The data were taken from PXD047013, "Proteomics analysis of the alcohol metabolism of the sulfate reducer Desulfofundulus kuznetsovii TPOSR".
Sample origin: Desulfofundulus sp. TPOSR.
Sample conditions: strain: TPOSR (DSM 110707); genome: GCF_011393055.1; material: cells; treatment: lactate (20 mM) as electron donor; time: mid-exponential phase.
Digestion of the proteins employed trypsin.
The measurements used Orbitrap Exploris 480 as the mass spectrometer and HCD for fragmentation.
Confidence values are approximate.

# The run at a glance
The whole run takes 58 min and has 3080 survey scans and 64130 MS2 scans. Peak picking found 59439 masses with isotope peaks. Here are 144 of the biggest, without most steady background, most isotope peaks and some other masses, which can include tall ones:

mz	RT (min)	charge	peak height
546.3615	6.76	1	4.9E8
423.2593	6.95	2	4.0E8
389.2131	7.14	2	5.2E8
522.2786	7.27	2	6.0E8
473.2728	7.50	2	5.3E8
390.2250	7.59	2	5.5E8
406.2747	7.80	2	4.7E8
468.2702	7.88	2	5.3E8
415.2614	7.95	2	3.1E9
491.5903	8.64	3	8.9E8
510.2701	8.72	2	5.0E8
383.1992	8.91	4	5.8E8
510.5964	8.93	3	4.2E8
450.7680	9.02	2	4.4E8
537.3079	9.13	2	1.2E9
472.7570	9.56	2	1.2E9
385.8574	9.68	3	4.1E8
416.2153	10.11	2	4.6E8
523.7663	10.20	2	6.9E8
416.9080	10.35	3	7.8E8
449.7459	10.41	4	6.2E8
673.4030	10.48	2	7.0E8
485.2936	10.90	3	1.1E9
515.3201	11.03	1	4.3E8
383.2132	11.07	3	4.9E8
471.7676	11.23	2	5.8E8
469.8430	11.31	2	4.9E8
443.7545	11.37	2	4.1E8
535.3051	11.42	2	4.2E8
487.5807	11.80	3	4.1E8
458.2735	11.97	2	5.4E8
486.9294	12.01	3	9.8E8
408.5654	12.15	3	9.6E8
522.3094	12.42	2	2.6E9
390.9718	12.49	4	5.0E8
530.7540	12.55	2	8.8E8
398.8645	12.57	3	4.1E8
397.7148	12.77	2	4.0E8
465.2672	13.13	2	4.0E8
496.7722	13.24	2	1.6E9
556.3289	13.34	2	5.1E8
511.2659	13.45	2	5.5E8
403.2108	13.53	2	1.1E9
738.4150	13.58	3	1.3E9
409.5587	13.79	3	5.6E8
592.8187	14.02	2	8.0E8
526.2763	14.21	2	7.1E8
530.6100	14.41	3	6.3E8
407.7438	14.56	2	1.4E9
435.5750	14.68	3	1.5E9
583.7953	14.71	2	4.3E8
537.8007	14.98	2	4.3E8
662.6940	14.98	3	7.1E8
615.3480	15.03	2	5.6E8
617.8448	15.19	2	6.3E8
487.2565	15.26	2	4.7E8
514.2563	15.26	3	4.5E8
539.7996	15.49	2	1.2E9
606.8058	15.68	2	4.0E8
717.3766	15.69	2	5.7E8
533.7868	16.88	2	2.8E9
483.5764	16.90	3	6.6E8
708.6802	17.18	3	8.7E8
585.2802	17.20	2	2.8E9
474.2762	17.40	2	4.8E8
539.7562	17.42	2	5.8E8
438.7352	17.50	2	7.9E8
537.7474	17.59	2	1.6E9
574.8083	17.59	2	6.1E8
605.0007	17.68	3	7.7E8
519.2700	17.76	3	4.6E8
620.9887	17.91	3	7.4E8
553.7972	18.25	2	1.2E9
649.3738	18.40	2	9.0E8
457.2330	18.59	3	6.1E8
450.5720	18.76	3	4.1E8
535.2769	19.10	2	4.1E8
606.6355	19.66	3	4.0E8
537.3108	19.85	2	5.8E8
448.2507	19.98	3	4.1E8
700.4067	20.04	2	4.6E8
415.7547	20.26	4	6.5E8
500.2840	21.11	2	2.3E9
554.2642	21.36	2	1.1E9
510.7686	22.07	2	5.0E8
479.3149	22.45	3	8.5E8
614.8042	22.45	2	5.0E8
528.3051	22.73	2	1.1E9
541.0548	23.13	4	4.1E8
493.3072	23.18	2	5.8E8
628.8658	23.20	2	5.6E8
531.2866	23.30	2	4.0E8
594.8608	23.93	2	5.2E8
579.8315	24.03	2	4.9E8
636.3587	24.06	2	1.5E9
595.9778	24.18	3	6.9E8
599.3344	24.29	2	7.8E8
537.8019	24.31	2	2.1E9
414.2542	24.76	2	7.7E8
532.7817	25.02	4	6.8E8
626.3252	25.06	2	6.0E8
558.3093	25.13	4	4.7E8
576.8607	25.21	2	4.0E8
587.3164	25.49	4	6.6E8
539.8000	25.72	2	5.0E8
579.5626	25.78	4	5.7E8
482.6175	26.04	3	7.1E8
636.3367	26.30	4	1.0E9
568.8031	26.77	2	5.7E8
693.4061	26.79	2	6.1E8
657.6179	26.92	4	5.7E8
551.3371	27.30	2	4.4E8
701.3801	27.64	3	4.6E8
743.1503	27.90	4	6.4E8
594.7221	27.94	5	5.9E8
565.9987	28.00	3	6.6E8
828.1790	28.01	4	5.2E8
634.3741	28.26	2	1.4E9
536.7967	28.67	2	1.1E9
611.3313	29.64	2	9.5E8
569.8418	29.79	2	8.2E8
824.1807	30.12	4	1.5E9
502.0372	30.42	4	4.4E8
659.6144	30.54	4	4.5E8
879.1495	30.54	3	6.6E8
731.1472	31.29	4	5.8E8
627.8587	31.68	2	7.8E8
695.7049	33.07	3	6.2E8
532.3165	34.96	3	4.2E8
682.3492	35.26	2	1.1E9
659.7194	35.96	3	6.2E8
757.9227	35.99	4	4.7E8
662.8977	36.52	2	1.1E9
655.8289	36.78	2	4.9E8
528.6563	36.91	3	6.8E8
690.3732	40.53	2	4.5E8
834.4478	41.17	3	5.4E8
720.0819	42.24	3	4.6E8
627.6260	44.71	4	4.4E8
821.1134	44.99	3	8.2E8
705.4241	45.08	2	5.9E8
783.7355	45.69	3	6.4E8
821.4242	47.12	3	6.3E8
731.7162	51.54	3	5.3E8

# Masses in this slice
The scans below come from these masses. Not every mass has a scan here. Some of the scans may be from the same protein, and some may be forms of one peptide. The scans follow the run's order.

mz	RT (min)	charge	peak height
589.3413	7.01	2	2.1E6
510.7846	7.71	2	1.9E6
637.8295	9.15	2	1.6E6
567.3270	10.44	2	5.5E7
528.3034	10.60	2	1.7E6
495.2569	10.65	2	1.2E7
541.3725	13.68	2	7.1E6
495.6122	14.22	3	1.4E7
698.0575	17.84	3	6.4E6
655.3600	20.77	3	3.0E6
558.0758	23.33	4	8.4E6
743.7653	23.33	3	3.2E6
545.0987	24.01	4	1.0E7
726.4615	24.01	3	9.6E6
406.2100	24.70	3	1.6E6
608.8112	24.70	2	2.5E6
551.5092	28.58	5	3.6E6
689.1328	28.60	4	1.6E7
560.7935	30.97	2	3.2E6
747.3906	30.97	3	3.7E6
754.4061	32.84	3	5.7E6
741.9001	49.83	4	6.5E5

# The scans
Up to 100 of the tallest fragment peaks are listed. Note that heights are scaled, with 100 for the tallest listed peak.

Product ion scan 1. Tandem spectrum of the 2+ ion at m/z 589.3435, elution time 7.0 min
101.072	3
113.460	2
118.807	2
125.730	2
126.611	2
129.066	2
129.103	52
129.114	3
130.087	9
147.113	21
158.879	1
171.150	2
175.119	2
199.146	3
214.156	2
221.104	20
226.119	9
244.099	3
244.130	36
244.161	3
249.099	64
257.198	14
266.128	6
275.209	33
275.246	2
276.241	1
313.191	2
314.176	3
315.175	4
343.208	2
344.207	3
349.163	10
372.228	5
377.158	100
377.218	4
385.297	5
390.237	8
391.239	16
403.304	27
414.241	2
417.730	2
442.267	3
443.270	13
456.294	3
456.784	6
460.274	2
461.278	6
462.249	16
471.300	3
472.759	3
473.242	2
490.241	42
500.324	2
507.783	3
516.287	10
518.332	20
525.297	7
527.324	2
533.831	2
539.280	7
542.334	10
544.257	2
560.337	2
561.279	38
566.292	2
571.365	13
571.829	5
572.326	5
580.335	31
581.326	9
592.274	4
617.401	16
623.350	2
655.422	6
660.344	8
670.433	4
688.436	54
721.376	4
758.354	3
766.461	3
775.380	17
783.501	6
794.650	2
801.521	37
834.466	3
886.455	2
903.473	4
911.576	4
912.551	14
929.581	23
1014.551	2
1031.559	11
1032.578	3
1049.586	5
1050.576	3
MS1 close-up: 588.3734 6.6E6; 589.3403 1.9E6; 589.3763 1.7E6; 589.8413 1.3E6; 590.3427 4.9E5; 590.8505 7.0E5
Potential peptides: {"(pyro)-QHQIAVDKKK": "secure, 99%"}
Source protein: Large ribosomal subunit protein bL9 (rplI, A0A1M6D412, Desulfofundulus thermosubterraneus)
Marked peaks:
mz,ion
101.072,imm Q
129.103,y1-H2O
130.087,y1-NH3
147.113,y1
221.104,a2
244.130,internal DK
249.099,b2
257.198,y2-H2O
266.128,internal HQ
275.209,y2
349.163,a3
372.228,internal DKK
377.158,b3
403.304,y3
456.784,y8-NH3 2+
462.249,a4
490.241,b4
500.324,y4-H2O
516.287,b9 2+
518.332,y4
544.257,b5-NH3
561.279,b5
580.335,p-H2O 2+
617.401,y5
660.344,b6
670.433,y6-H2O
688.436,y6
758.354,b7-NH3
775.380,b7
801.521,y7
903.473,b8
911.576,y8-H2O
912.551,y8-NH3
929.581,y8
1031.559,b9

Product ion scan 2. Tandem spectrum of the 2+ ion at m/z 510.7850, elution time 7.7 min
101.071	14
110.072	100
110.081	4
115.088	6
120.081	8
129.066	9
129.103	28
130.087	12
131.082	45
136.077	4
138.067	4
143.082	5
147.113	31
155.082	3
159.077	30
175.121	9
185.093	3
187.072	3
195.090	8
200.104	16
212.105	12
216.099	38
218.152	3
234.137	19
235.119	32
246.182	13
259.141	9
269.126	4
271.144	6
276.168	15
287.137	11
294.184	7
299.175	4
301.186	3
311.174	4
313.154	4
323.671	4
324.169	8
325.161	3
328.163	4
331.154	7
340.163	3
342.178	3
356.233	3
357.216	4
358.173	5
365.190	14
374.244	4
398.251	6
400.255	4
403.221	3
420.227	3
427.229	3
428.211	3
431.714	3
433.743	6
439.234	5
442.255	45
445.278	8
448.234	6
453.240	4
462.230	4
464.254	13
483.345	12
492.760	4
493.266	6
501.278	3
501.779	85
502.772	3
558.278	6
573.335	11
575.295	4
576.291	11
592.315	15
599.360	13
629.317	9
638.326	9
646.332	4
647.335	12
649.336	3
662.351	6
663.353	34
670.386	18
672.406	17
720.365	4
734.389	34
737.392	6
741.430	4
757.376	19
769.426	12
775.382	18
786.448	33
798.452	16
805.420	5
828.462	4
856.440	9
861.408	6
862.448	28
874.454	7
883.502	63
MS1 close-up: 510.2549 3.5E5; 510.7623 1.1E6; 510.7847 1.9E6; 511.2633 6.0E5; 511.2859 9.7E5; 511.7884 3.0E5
Potential peptides: {"HPNVQAQVK": "secure, 99%"}
Source protein: Large ribosomal subunit protein bL9 (rplI, A0A1M6D412, Desulfofundulus thermosubterraneus)
Marked peaks:
mz,ion
101.071,imm Q
110.072,imm H
129.103,y1-H2O
130.087,y1-NH3
147.113,y1
200.104,internal QA
212.105,internal PN
235.119,b2
246.182,y2
311.174,internal PNV
324.169,b6 2+
328.163,internal QAQ
331.154,b3-H2O
342.178,internal NVQ
356.233,y3-H2O
357.216,y3-NH3
374.244,y3
427.229,internal VQAQ
433.743,y8-NH3 2+
439.234,internal PNVQ
442.255,y8 2+
445.278,y4
448.234,b4
501.779,p-H2O 2+
558.278,b5-H2O
573.335,y5
576.291,b5
629.317,b6-H2O
638.326,internal PNVQAQ
647.335,b6
672.406,y6
757.376,b7-H2O
769.426,y7-NH3
775.382,b7
786.448,y7
856.440,b8-H2O
874.454,b8
883.502,y8

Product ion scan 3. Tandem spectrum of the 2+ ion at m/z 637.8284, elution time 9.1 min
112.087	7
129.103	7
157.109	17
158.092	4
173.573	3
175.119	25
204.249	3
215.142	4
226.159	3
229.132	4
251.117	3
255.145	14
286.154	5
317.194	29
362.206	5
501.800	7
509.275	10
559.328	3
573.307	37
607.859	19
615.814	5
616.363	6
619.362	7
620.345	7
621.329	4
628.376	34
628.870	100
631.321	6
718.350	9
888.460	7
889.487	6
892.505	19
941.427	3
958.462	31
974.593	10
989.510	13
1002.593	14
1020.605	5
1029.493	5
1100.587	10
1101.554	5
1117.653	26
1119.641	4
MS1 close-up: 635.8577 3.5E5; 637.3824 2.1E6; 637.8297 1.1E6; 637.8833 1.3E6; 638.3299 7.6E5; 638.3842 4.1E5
Potential peptides: {"ERTGLSAQDAAR": "secure, 99%"}
Source protein: tRNA(Ile)-lysidine synthase (tilS, A0A1M6DXX4, Desulfofundulus thermosubterraneus)
Marked peaks:
mz,ion
112.087,imm R-NH3
157.109,y1-H2O
158.092,y1-NH3
175.119,y1
229.132,y2-NH3
286.154,b2
317.194,y3
573.307,y11 2+
631.321,y6
718.350,y7
888.460,y9
941.427,b9-NH3
958.462,b9
989.510,y10
1029.493,b10

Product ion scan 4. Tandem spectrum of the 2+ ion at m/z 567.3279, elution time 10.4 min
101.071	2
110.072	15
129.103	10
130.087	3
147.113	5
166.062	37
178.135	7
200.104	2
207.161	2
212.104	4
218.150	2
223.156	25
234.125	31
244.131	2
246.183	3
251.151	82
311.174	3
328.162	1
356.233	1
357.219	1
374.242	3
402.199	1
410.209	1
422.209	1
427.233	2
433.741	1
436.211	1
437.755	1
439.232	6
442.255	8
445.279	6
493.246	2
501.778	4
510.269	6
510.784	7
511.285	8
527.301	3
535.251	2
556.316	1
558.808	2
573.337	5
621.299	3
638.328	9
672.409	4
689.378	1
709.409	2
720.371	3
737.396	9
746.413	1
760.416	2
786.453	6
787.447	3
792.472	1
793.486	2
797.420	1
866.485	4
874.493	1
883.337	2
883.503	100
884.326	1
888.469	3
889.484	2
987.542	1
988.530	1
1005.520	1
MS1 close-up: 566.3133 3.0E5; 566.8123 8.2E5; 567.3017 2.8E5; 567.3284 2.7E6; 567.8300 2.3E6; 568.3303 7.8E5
Against scan 2, this peptide measures about 113.09 Da heavier. Recurring here: scan 2's y2, y3, y4, y5, y6, y7, y8 and y8 2+. Moved by the same mass: that scan's b5 to 689.378 (b6 here), b6 to 760.416 (b7 here), b7 to 888.469 (b8 here), b8 to 987.542 (b9 here).
Potential peptides: {"LHPNVQAQVK": "secure, 99%"}
Source protein: Large ribosomal subunit protein bL9 (rplI, A0A1M6D412, Desulfofundulus thermosubterraneus)
Marked peaks:
mz,ion
101.071,imm Q
110.072,imm H
129.103,y1-H2O
130.087,y1-NH3
147.113,y1
200.104,internal QA
212.104,internal PN
223.156,a2
246.183,y2
251.151,b2
311.174,internal PNV
328.162,internal QAQ
356.233,y3-H2O
357.219,y3-NH3
374.242,y3
427.233,internal VQAQ
433.741,y8-NH3 2+
439.232,internal PNVQ
442.255,y8 2+
445.279,y4
510.269,internal PNVQA
510.784,y9 2+
511.285,y9 2+ isotope
556.316,y5-NH3
558.808,p-NH3 2+
573.337,y5
638.328,internal PNVQAQ
672.409,y6
689.378,b6
760.416,b7
786.453,y7
866.485,y8-NH3
883.503,y8
888.469,b8
987.542,b9

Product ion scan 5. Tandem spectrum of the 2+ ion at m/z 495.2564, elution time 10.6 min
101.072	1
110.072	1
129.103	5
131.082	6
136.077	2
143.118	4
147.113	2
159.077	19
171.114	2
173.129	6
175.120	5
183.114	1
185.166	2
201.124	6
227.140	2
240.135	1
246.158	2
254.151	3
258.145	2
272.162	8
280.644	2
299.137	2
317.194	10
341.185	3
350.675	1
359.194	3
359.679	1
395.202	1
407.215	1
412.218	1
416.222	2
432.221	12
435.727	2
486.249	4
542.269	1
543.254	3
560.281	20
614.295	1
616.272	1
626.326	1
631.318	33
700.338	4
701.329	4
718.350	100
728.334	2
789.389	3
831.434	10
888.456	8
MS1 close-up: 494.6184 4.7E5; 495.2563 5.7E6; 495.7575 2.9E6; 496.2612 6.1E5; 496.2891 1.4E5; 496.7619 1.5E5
Relative to scan 3, this peptide measures about 285.14 Da lighter. The peaks in common include that scan's y1, y3, y6, y7 and y9.
Potential peptides: {"TGLSAQDAAR": "secure, 99%"}
Source protein: tRNA(Ile)-lysidine synthase (tilS, A0A1M6DXX4, Desulfofundulus thermosubterraneus)
Marked peaks:
mz,ion
101.072,imm Q
131.082,a2
143.118,internal GL-CO
159.077,b2
171.114,internal GL
173.129,internal LS-CO
175.120,y1
183.114,internal LS-H2O
201.124,internal LS
240.135,internal GLS-H2O
246.158,y2
254.151,b3-H2O
258.145,internal GLS
272.162,b3
280.644,y5 2+
317.194,y3
341.185,b4-H2O
350.675,y7-H2O 2+
359.194,b4
359.679,y7 2+
407.215,y8-H2O 2+
412.218,b5-H2O
416.222,y8 2+
432.221,y4
435.727,y9-H2O 2+
486.249,p-H2O 2+
542.269,y5-H2O
543.254,y5-NH3
560.281,y5
614.295,y6-NH3
631.318,y6
700.338,y7-H2O
701.329,y7-NH3
718.350,y7
831.434,y8
888.456,y9

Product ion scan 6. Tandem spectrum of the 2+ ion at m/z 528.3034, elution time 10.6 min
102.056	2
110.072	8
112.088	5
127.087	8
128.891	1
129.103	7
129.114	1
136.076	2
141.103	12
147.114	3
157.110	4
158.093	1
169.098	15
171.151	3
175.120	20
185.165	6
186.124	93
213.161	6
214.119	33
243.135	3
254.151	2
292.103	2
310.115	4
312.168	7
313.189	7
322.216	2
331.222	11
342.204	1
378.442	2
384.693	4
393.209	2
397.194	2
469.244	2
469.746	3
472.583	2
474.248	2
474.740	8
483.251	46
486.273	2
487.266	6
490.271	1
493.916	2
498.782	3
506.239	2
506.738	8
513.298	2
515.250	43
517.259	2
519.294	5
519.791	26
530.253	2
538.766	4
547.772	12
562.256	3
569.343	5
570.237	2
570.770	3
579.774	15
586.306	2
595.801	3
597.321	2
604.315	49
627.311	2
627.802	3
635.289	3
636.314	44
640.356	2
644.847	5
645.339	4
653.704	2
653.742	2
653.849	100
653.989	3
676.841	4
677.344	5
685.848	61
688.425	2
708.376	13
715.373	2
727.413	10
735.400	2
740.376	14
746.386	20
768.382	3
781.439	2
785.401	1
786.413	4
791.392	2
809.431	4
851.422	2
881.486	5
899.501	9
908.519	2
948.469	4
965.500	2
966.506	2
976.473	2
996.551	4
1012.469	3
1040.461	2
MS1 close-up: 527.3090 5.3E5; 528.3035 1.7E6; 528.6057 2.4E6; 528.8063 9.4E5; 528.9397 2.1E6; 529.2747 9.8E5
Potential peptides: {"RLAVEASPGR": "probable, 90%"}
Source protein: Large ribosomal subunit protein bL9 (rplI, A0A1M6D412, Desulfofundulus thermosubterraneus)
Marked peaks:
mz,ion
102.056,imm E
112.088,imm R-NH3
129.114,a1
157.110,y1-H2O
158.093,y1-NH3
175.120,y1
312.168,y3-NH3
487.266,y5
519.294,p-H2O 2+
519.791,p-NH3 2+
569.343,b5
715.373,y7
727.413,b7
786.413,y8
881.486,b9
899.501,y9

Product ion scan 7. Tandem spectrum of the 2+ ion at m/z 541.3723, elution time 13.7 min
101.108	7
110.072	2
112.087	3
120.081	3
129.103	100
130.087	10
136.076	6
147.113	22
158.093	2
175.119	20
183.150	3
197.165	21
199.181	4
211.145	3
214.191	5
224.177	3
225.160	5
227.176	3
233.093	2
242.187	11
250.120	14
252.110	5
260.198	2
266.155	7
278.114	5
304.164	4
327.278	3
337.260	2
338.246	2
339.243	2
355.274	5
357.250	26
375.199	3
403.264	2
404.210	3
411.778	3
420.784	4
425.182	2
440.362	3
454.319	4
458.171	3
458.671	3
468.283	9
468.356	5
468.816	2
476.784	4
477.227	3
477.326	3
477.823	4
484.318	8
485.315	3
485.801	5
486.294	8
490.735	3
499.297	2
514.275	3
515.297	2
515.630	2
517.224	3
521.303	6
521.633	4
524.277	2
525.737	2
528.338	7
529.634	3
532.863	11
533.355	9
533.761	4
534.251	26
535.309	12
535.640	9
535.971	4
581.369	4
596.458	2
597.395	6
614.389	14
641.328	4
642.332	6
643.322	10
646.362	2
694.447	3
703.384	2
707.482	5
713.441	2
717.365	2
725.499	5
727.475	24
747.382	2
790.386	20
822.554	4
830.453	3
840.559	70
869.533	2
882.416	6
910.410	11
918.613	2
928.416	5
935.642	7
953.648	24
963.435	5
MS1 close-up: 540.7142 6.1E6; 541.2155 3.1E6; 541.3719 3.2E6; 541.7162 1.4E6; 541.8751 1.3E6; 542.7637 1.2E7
Potential peptides: {"KILLKEPIK": "secure, 98%"}
Source protein: Large ribosomal subunit protein bL9 (rplI, A0A1M6D412, Desulfofundulus thermosubterraneus)
Marked peaks:
mz,ion
101.108,a1
129.103,y1-H2O
130.087,y1-NH3
147.113,y1
183.150,internal PI-CO
199.181,internal IL-CO
211.145,internal PI
214.191,a2
224.177,b2-H2O
225.160,b2-NH3
227.176,internal IL
242.187,b2
260.198,y2
327.278,a3
337.260,b3-H2O
338.246,b3-NH3
339.243,y3-H2O
355.274,b3
357.250,y3
403.264,b7-NH3 2+
411.778,b7 2+
420.784,y7 2+
440.362,a4
468.283,y4-H2O
468.356,b4
468.816,y8-NH3 2+
477.326,y8 2+
484.318,internal LLKE
486.294,y4
532.863,p-NH3 2+
596.458,b5
614.389,y5
707.482,b6-H2O
725.499,b6
727.475,y6
822.554,b7
840.559,y7
918.613,b8-NH3
935.642,b8
953.648,y8

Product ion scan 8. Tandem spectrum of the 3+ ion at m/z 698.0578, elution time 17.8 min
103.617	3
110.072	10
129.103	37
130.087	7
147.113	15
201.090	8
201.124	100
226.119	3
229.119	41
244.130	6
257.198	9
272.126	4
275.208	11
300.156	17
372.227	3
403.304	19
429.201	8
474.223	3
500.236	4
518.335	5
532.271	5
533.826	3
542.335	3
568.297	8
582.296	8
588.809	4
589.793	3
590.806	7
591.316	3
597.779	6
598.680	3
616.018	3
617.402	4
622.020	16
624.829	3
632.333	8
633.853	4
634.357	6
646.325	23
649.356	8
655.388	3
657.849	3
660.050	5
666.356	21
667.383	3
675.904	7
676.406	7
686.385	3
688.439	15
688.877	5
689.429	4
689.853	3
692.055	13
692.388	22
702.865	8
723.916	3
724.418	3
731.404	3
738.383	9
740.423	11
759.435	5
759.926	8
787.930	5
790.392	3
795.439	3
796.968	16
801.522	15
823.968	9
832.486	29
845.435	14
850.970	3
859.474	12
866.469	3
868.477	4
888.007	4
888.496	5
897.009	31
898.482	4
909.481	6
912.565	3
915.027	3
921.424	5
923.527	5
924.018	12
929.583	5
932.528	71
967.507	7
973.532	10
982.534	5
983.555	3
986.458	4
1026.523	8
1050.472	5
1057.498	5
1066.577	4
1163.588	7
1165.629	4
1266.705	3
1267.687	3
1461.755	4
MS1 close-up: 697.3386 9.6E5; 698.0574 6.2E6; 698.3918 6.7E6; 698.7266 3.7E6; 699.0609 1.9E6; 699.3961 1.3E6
Relative to scan 1, this peptide measures about 914.48 Da heavier. Recurring here: that scan's y1, y2, y3, y4, y5, y6, y7 and y8. Moved by the same mass, divided by the ion's charge: scan 1's b2 to 1163.588 (b10 here), b9 2+ to 973.532 (b17 2+ here).
Potential peptides: {"DIAEALERQHQIAVDKKK": "secure, 99%"}
Source protein: Large ribosomal subunit protein bL9 (rplI, A0A1M6D412, Desulfofundulus thermosubterraneus)
Marked peaks:
mz,ion
110.072,imm H
129.103,y1-H2O
130.087,y1-NH3
147.113,y1
201.090,internal AE
201.124,a2
229.119,b2
244.130,internal DK
257.198,y2-H2O
272.126,internal AEA
275.208,y2
300.156,b3
372.227,internal DKK
403.304,y3
429.201,b4
500.236,b5
518.335,y4
533.826,y9 2+
582.296,b10 2+
617.402,y5
622.020,y16 3+
646.325,b11 2+
675.904,y11 2+
676.406,y11 2+ isotope
688.439,y6
692.055,p-H2O 3+
692.388,p-NH3 3+
702.865,b12 2+
738.383,b13 2+
740.423,y12 2+
796.968,y13 2+
801.522,y7
823.968,y14-NH3 2+
832.486,y14 2+
845.435,b15 2+
888.007,y15-H2O 2+
888.496,y15-NH3 2+
897.009,y15 2+
909.481,b16 2+
923.527,y16-H2O 2+
924.018,y16-NH3 2+
929.583,y8
932.528,y16 2+
973.532,b17 2+
1026.523,b9
1163.588,b10

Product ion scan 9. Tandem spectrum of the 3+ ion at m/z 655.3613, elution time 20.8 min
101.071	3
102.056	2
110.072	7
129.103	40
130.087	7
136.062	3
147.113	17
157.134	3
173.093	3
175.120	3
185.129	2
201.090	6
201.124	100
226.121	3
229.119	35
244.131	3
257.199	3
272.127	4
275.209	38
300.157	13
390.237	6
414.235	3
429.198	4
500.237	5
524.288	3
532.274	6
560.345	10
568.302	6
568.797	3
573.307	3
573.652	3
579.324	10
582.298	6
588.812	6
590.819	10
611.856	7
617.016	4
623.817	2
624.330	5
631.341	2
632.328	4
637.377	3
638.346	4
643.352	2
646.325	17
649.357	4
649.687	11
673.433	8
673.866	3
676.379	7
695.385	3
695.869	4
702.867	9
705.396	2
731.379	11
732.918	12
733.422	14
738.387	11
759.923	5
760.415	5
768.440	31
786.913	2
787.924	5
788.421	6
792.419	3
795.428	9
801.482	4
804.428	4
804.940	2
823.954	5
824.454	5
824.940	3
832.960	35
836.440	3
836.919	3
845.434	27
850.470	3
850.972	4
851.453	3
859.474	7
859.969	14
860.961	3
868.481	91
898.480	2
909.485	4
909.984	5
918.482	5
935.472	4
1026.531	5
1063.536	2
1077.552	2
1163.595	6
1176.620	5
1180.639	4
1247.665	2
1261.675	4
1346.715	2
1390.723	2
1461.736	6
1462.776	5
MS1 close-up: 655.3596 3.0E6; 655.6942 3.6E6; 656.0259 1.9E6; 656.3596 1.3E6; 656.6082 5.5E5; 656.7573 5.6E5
Against scan 8, this peptide measures about 128.09 Da lighter. Shared peaks include that scan's b10 2+, b11 2+, b12 2+, b13 2+, b15 2+, b16 2+, y1 and y2. Shifted by that mass, divided by the ion's charge: that scan's y4 to 390.237 (y3 here), y6 to 560.345 (y5 here), y7 to 673.433 (y6 here), y8 to 801.482 (y7 here), y11 2+ to 611.856 (y10 2+ here).
Potential peptides: {"DIAEALERQHQIAVDKK": "secure, 99%"}
Source protein: Large ribosomal subunit protein bL9 (rplI, A0A1M6D412, Desulfofundulus thermosubterraneus)
Marked peaks:
mz,ion
101.071,imm Q
102.056,imm E
110.072,imm H
129.103,y1-H2O
130.087,y1-NH3
147.113,y1
157.134,internal IA-CO
185.129,internal IA
201.124,a2
229.119,b2
244.131,internal DK
257.199,y2-H2O
272.127,internal AEA
275.209,y2
300.157,b3
390.237,y3
414.235,internal AVDK
429.198,b4
500.237,b5
560.345,y5
579.324,y15 3+
582.298,b10 2+
611.856,y10 2+
617.016,y16 3+
646.325,b11 2+
649.357,p-H2O 3+
649.687,p-NH3 3+
673.433,y6
676.379,y11 2+
702.867,b12 2+
732.918,y12 2+
733.422,y12 2+ isotope
738.387,b13 2+
759.923,y13-NH3 2+
768.440,y13 2+
787.924,b14 2+
788.421,b14 2+ isotope
801.482,y7
823.954,y14-H2O 2+
824.454,y14-NH3 2+
832.960,y14 2+
836.440,b15-H2O 2+
836.919,b15-NH3 2+
845.434,b15 2+
859.474,y15-H2O 2+
859.969,y15-NH3 2+
868.481,y15 2+
909.485,b16 2+
909.984,b16 2+ isotope
1026.531,b9
1163.595,b10

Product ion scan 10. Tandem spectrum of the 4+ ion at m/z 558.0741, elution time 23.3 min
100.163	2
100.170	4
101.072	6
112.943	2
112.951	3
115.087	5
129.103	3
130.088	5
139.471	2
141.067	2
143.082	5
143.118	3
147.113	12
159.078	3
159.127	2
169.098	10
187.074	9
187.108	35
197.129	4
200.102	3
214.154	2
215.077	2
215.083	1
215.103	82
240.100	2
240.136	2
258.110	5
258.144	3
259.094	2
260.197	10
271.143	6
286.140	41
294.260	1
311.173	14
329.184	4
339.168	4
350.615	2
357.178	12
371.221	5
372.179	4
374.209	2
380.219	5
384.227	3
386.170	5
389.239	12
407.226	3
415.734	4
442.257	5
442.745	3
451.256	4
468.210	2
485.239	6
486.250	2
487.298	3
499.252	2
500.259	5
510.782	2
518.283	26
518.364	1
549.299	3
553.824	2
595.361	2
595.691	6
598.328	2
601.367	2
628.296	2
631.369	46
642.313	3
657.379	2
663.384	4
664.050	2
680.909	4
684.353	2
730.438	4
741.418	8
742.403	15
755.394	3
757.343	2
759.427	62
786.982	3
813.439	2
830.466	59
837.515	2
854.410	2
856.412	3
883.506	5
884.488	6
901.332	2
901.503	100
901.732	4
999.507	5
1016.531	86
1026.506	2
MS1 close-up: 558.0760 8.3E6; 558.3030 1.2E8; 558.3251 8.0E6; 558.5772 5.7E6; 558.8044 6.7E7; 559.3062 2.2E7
Against scan 4, this peptide measures about 1095.63 Da heavier. Shared peaks include that scan's y1, y8, y8 2+ and y9 2+.
Potential peptides: {"QLGEQTLVVKLHPNVQAQVK": "probable, 90%"}
Source protein: Large ribosomal subunit protein bL9 (rplI, A0A1M6D412, Desulfofundulus thermosubterraneus)
Marked peaks:
mz,ion
101.072,a1
129.103,y1-H2O
130.088,y1-NH3
147.113,y1
214.154,a2
442.257,y8 2+
487.298,y13 3+
510.782,y9 2+
553.824,p-NH3 4+
601.367,y16 3+
631.369,y11 2+
663.384,y18 3+
680.909,y12 2+
730.438,y13 2+
786.982,y14 2+
837.515,y15 2+
883.506,y8
884.488,b16-NH3 2+

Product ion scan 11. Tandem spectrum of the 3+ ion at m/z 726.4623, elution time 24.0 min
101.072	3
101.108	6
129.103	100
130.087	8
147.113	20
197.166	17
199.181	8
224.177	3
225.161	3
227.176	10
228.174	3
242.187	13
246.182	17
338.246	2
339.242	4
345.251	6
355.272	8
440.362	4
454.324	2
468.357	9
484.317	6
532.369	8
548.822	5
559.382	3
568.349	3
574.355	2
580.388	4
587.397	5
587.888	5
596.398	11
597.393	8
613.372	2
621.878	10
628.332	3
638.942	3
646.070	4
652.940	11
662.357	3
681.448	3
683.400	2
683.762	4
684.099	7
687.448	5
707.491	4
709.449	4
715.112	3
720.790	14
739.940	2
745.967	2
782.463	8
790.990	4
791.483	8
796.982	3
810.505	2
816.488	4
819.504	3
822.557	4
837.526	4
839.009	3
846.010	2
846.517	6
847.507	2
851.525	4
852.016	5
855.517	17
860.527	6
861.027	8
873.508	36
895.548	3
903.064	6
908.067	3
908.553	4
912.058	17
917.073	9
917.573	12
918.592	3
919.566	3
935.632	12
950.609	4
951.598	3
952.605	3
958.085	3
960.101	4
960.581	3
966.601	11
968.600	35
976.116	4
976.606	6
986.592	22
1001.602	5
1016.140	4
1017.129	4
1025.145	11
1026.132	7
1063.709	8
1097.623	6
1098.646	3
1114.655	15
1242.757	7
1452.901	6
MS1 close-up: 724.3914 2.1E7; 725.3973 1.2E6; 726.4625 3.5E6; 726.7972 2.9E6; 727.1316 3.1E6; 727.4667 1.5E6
Compared with scan 7, this peptide measures about 1095.64 Da heavier. The peaks in common include scan 7's b2, b3, b4, b7, b8 and y1. Shifted by that mass, divided by the ion's charge: that scan's y3 to 1452.901 (y13 here), y7 2+ to 968.600 (y17 2+ here), y8 2+ to 1025.145 (y18 2+ here).
Potential peptides: {"KILLKEPIKQLGEQTLVVK": "secure, 99%"}
Source protein: Large ribosomal subunit protein bL9 (rplI, A0A1M6D412, Desulfofundulus thermosubterraneus)
Marked peaks:
mz,ion
101.072,imm Q
101.108,a1
129.103,y1-H2O
130.087,y1-NH3
147.113,y1
199.181,internal IL-CO
224.177,b2-H2O
225.161,b2-NH3
227.176,internal IL
242.187,b2
246.182,y2
338.246,b3-NH3
339.242,internal PIK
345.251,y3
355.272,b3
440.362,a4
468.357,b4
484.317,internal LLKE
532.369,b9 2+
548.822,y10-H2O 2+
559.382,y5
580.388,internal PIKQL
587.397,b10-H2O 2+
587.888,b10-NH3 2+
596.398,b10 2+
613.372,y11-NH3 2+
621.878,y11 2+
646.070,y17 3+
652.940,b11 2+
681.448,b12 2+
683.762,y18 3+
684.099,y18 3+ isotope
687.448,y6
707.491,b6-H2O
720.790,p-NH3 3+
745.967,b13 2+
782.463,y14-H2O 2+
816.488,y7
822.557,b7
846.517,y15-H2O 2+
851.525,b15-H2O 2+
852.016,b15-NH3 2+
855.517,y15 2+
860.527,b15 2+
861.027,b15 2+ isotope
873.508,y8
903.064,y16-H2O 2+
908.067,b16-H2O 2+
908.553,b16-NH3 2+
912.058,y16 2+
917.073,b16 2+
917.573,b16 2+ isotope
935.632,b8
958.085,b17-NH3 2+
966.601,b17 2+
968.600,y17 2+
986.592,y9
1016.140,b18 2+
1025.145,y18 2+
1097.623,y10-NH3
1114.655,y10
1242.757,y11
1452.901,y13

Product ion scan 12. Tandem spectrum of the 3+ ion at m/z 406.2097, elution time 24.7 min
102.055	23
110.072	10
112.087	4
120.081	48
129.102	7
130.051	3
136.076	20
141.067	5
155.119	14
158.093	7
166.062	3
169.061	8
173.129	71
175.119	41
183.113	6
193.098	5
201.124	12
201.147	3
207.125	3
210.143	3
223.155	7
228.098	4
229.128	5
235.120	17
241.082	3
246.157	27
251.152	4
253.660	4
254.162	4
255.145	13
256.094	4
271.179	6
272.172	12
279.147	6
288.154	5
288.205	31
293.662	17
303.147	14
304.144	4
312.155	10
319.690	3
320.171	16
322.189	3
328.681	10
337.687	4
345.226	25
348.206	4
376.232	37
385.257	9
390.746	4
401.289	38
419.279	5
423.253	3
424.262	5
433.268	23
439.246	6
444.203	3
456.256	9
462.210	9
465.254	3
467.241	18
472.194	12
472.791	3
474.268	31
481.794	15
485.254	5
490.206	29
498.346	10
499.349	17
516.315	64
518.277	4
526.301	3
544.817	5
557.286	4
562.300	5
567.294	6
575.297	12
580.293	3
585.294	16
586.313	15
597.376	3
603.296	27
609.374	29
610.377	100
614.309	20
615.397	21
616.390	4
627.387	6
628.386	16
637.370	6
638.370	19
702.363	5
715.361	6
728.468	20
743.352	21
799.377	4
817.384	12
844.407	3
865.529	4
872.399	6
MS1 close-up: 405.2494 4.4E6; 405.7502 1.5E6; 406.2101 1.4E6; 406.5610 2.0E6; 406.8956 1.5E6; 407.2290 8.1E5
Potential peptides: {"YRFFEEVAR": "secure, 99%"}
Source protein: tRNA(Ile)-lysidine synthase (tilS, A0A1M6DXX4, Desulfofundulus thermosubterraneus)
Marked peaks:
mz,ion
102.055,imm E
112.087,imm R-NH3
120.081,imm F
136.076,imm Y
158.093,y1-NH3
175.119,y1
229.128,y2-NH3
246.157,y2
303.147,b2-NH3
320.171,b2
345.226,y3
439.246,a3
456.256,y4-H2O
467.241,b3
474.268,y4
518.277,y8-H2O 2+
580.293,internal RFFE
586.313,a4
614.309,b4
715.361,a5
743.352,b5
844.407,a6
872.399,b6

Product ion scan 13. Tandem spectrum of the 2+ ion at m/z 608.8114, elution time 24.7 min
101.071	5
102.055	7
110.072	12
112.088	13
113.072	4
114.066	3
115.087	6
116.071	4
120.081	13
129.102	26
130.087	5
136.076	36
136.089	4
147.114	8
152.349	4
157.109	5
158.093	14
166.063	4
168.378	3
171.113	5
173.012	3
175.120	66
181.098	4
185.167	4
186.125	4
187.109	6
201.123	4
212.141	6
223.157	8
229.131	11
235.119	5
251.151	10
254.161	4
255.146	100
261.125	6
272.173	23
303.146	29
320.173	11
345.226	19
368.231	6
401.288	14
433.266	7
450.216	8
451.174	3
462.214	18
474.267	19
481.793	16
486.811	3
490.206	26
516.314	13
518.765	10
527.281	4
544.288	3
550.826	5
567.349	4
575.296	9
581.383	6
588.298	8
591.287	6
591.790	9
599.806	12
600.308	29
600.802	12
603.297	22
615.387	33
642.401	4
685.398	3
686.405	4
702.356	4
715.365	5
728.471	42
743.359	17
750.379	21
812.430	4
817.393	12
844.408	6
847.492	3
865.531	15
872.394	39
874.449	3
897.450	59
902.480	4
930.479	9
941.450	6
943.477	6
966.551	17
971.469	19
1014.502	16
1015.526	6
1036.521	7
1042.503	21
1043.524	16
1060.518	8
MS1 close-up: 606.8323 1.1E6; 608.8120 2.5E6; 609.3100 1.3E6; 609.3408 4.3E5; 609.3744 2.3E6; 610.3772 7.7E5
Same neutral mass as scan 12, at another charge and at about the same time. Recurring here: scan 12's b2, b5, b6, y1, y3 and y4.
Potential peptides: {"YRFFEEVAR": "secure, 99%"}
Source protein: tRNA(Ile)-lysidine synthase (tilS, A0A1M6DXX4, Desulfofundulus thermosubterraneus)
Marked peaks:
mz,ion
102.055,imm E
112.088,imm R-NH3
120.081,imm F
136.076,imm Y
157.109,y1-H2O
158.093,y1-NH3
175.120,y1
229.131,y2-NH3
303.146,b2-NH3
320.173,b2
345.226,y3
450.216,b3-NH3
474.267,y4
518.765,y8-NH3 2+
527.281,y8 2+
599.806,p-H2O 2+
600.308,p-NH3 2+
743.359,b5
750.379,y6
844.408,a6
872.394,b6
897.450,y7
943.477,a7
971.469,b7
1014.502,a8
1036.521,y8-NH3
1042.503,b8

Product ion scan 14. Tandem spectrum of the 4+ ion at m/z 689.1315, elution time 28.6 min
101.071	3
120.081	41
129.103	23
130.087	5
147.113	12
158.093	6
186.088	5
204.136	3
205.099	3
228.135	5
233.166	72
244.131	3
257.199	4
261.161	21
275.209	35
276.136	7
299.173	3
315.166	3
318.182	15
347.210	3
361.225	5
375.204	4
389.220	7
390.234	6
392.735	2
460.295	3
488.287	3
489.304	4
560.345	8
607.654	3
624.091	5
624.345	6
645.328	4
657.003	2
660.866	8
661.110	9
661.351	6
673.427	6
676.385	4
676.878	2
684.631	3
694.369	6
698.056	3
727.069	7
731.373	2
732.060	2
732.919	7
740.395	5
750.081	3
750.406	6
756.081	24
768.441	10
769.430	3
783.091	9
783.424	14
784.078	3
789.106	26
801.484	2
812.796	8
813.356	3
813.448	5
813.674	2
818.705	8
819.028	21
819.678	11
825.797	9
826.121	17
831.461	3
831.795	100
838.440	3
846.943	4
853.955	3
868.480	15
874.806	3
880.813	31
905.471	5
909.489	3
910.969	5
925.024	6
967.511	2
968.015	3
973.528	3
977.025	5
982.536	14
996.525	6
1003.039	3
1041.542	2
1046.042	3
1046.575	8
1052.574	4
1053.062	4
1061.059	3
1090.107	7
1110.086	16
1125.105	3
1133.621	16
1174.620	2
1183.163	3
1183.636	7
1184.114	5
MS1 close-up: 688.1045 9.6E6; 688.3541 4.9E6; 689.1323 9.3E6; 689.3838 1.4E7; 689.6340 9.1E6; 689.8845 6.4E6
Relative to scan 9, this peptide measures about 789.43 Da heavier. The peaks in common include scan 9's y3, y5, y6, y7, y11 2+, y12 2+, y13 2+ and y15 2+. Moved by the same mass, divided by the ion's charge: scan 9's b10 2+ to 977.025 (b18 2+ here).
Potential peptides: {"LFGAVSSKDIAEALERQHQIAVDKK": "secure, 99%"}
Source protein: Large ribosomal subunit protein bL9 (rplI, A0A1M6D412, Desulfofundulus thermosubterraneus)
Marked peaks:
mz,ion
101.071,imm Q
120.081,imm F
129.103,y1-H2O
130.087,y1-NH3
147.113,y1
205.099,internal FG
228.135,internal GAV
233.166,a2
244.131,internal KD
257.199,y2-H2O
261.161,b2
275.209,y2
276.136,internal FGA
315.166,internal GAVS
318.182,b3
361.225,a4
375.204,internal FGAV
389.220,b4
390.234,y3
392.735,y7-NH3 2+
460.295,a5
488.287,b5
489.304,y4
560.345,y5
624.091,y23 4+
624.345,y23 4+ isotope
660.866,y24 4+
673.427,y6
676.385,y11 2+
684.631,p-H2O 4+
694.369,b19 3+
698.056,y18 3+
727.069,y19 3+
732.060,b20 3+
732.919,y12 2+
756.081,y20 3+
768.441,y13 2+
789.106,y21 3+
801.484,y7
831.795,y23 3+
868.480,y15 2+
880.813,y24 3+
905.471,b9
925.024,y16 2+
968.015,b18-H2O 2+
973.528,y17-H2O 2+
977.025,b18 2+
982.536,y17 2+
1046.575,y18 2+
1090.107,y19 2+
1125.105,y20-NH3 2+
1133.621,y20 2+
1174.620,y21-NH3 2+
1183.163,y21 2+

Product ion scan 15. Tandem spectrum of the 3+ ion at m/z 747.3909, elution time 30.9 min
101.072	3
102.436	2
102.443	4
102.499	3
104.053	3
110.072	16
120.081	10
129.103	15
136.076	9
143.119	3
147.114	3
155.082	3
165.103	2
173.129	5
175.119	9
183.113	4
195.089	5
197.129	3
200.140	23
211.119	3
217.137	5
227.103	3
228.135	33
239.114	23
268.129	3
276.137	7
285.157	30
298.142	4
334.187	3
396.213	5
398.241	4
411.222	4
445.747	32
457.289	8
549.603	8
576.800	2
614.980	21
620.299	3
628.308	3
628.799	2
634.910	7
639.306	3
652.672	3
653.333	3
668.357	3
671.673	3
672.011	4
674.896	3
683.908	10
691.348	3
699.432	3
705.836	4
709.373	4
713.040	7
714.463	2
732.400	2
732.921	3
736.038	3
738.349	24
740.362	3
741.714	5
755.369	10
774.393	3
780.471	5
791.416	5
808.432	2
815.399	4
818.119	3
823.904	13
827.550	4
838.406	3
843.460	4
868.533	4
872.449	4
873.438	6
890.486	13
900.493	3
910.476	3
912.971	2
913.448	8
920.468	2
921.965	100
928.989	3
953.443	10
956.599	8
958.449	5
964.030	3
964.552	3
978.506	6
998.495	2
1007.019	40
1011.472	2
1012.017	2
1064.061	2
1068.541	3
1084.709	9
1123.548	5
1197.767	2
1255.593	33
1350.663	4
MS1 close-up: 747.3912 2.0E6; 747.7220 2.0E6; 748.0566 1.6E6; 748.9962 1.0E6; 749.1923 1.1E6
Potential peptides: {"SLGLPVYVEEFDVPAYRER at M+1": "favoured, 75%", "other": "outside chance, 25%"}
Source protein: tRNA(Ile)-lysidine synthase (tilS, A0A1M6DXX4, Desulfofundulus thermosubterraneus), if the peptide is right
Marked peaks:
mz,ion
120.081,imm F
136.076,imm Y
173.129,a2
175.119,y1
183.113,b2-H2O
396.213,y6 2+
445.747,y7 2+
576.800,y9 2+
705.836,y11 2+
755.369,y12 2+
774.393,y6-NH3
791.416,y6
890.486,y7

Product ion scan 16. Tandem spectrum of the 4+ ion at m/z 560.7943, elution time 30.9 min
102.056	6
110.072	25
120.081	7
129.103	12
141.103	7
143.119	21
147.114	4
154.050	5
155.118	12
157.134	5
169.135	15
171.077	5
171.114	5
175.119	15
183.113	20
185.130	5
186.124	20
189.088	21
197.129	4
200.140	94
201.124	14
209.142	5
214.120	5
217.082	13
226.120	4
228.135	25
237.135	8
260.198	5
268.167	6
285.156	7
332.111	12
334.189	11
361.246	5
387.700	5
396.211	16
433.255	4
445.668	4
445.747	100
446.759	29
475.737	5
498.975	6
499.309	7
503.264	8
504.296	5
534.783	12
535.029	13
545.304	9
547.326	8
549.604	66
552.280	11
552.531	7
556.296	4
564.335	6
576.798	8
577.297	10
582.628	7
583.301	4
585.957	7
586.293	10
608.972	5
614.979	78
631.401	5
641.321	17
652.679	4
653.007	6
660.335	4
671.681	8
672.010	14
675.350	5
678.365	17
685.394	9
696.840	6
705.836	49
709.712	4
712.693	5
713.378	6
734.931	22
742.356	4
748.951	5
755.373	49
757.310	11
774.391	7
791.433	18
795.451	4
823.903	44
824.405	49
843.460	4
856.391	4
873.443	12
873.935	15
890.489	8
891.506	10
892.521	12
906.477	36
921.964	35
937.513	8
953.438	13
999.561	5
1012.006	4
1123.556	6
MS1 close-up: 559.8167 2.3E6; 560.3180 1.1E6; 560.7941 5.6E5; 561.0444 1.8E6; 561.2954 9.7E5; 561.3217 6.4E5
Potential peptides: {"SLGLPVYVEEFDVPAYRER at M+1": "secure, 99%"}
Source protein: tRNA(Ile)-lysidine synthase (tilS, A0A1M6DXX4, Desulfofundulus thermosubterraneus)
Marked peaks:
mz,ion
102.056,imm E
120.081,imm F
175.119,y1
183.113,b2-H2O
201.124,b2
268.167,internal GLP
387.700,y6-NH3 2+
396.211,y6 2+
445.747,y7 2+
503.264,y8 2+
576.798,y9 2+
577.297,y9 2+ isotope
641.321,y10 2+
696.840,y11-H2O 2+
705.836,y11 2+
755.373,y12 2+
774.391,y6-NH3
890.489,y7

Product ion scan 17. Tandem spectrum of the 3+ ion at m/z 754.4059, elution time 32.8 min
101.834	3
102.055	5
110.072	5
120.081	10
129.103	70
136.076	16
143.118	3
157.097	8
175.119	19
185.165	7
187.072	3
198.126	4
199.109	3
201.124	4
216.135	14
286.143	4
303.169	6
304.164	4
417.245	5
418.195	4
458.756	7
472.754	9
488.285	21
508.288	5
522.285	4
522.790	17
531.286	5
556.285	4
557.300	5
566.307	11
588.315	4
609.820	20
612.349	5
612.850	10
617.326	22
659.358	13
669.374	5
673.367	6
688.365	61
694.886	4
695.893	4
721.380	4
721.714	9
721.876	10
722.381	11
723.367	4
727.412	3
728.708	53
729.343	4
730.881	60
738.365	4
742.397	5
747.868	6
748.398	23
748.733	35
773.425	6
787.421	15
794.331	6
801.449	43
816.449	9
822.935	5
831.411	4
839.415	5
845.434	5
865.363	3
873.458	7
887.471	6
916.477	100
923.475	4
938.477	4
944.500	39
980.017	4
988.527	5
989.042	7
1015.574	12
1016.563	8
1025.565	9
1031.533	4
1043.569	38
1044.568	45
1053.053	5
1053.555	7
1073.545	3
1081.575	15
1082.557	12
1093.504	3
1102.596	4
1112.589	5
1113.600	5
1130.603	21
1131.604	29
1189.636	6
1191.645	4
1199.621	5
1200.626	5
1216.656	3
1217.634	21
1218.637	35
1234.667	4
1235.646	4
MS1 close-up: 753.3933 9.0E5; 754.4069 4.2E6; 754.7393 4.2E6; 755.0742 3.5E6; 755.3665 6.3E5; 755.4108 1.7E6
Potential peptides: {"VGEGGRLFGAVSSKDIAEALER": "secure, 99%"}
Source protein: Large ribosomal subunit protein bL9 (rplI, A0A1M6D412, Desulfofundulus thermosubterraneus)
Marked peaks:
mz,ion
102.055,imm E
120.081,imm F
129.103,a2
157.097,b2
175.119,y1
187.072,internal GE
198.126,internal SK-H2O
216.135,internal SK
286.143,b3
303.169,internal SSK
304.164,y2
417.245,y3
418.195,internal SSKD
472.754,b10 2+
488.285,y4
522.285,b11 2+
522.790,y9 2+
556.285,b6
557.300,y10-H2O 2+
566.307,y10 2+
609.820,y11 2+
617.326,y5
659.358,y12 2+
669.374,b7
673.367,b14 2+
688.365,y6
694.886,y13 2+
721.380,y21 3+
721.714,y21 3+ isotope
721.876,b15-H2O 2+
722.381,b15-H2O 2+ isotope
730.881,b15 2+
748.398,p-H2O 3+
748.733,p-NH3 3+
787.421,b16 2+
801.449,y7
816.449,b8
822.935,b17 2+
873.458,b9
887.471,b18 2+
916.477,y8
944.500,b10
980.017,y19-NH3 2+
988.527,y19 2+
1015.574,a11
1025.565,b11-H2O
1043.569,b11
1044.568,y9
1053.053,y20 2+
1053.555,y20 2+ isotope
1081.575,y21 2+
1112.589,b12-H2O
1113.600,y10-H2O
1130.603,b12
1131.604,y10
1189.636,a13
1199.621,b13-H2O
1200.626,y11-H2O
1217.634,b13
1218.637,y11

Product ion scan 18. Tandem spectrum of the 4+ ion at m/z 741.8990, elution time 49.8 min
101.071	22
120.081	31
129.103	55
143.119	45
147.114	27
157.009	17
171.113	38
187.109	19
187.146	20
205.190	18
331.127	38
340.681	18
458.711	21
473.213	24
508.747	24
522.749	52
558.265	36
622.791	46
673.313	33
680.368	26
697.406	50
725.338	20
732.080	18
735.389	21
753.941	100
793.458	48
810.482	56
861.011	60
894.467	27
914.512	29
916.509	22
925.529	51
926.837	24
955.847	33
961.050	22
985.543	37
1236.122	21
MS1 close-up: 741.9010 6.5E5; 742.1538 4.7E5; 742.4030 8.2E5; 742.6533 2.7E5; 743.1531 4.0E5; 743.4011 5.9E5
Potential peptides: {"VALGHHADDQAETILFNFLRGTGLAGLK": "probable, 90%"}
Source protein: tRNA(Ile)-lysidine synthase (tilS, A0A1M6DXX4, Desulfofundulus thermosubterraneus)
Marked peaks:
mz,ion
101.071,imm Q
120.081,imm F
129.103,y1-H2O
143.119,a2
147.114,y1
171.113,b2
458.711,b9 2+
522.749,b10 2+
558.265,b11 2+
622.791,b12 2+
673.313,b13 2+
697.406,y13 2+
753.941,y14 2+
810.482,y15 2+
861.011,y16 2+
894.467,y25 3+
925.529,y17 2+
955.847,y27 3+
961.050,y18 2+

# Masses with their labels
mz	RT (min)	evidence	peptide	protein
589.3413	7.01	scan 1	(pyro)-QHQIAVDKKK	rplI
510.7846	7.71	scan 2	HPNVQAQVK	rplI
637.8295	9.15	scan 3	ERTGLSAQDAAR	tilS
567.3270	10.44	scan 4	LHPNVQAQVK	rplI
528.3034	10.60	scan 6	RLAVEASPGR	rplI
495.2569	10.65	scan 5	TGLSAQDAAR	tilS
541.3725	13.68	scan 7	KILLKEPIK	rplI
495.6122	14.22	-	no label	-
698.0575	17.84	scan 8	DIAEALERQHQIAVDKKK	rplI
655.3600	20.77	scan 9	DIAEALERQHQIAVDKK	rplI
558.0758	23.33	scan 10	QLGEQTLVVKLHPNVQAQVK	rplI
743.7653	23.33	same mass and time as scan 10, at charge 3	QLGEQTLVVKLHPNVQAQVK	rplI
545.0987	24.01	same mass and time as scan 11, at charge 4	KILLKEPIKQLGEQTLVVK	rplI
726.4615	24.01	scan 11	KILLKEPIKQLGEQTLVVK	rplI
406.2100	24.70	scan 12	YRFFEEVAR	tilS
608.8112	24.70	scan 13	YRFFEEVAR	tilS
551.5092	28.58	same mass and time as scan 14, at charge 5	LFGAVSSKDIAEALERQHQIAVDKK	rplI
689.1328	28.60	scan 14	LFGAVSSKDIAEALERQHQIAVDKK	rplI
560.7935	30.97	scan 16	SLGLPVYVEEFDVPAYRER at M+1	tilS
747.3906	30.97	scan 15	SLGLPVYVEEFDVPAYRER at M+1 (uncertain)	tilS, if the peptide is right
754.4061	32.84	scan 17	VGEGGRLFGAVSSKDIAEALER	rplI
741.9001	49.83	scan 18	VALGHHADDQAETILFNFLRGTGLAGLK	tilS

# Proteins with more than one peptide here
- Scans 1, 2, 4, 6, 7, 8, 9, 10, 11, 14 and 17: 11 peptides of Large ribosomal subunit protein bL9 (rplI, A0A1M6D412, Desulfofundulus thermosubterraneus). These scans cover residues 34-43 and 83-142 of its 149 residues.
- Scans 3, 5, 12, 13, 16 and 18: 5 peptides of tRNA(Ile)-lysidine synthase (tilS, A0A1M6DXX4, Desulfofundulus thermosubterraneus). These scans cover residues 78-106, 110-118 and 125-152 of its 469 residues. Scan 15 may belong here too.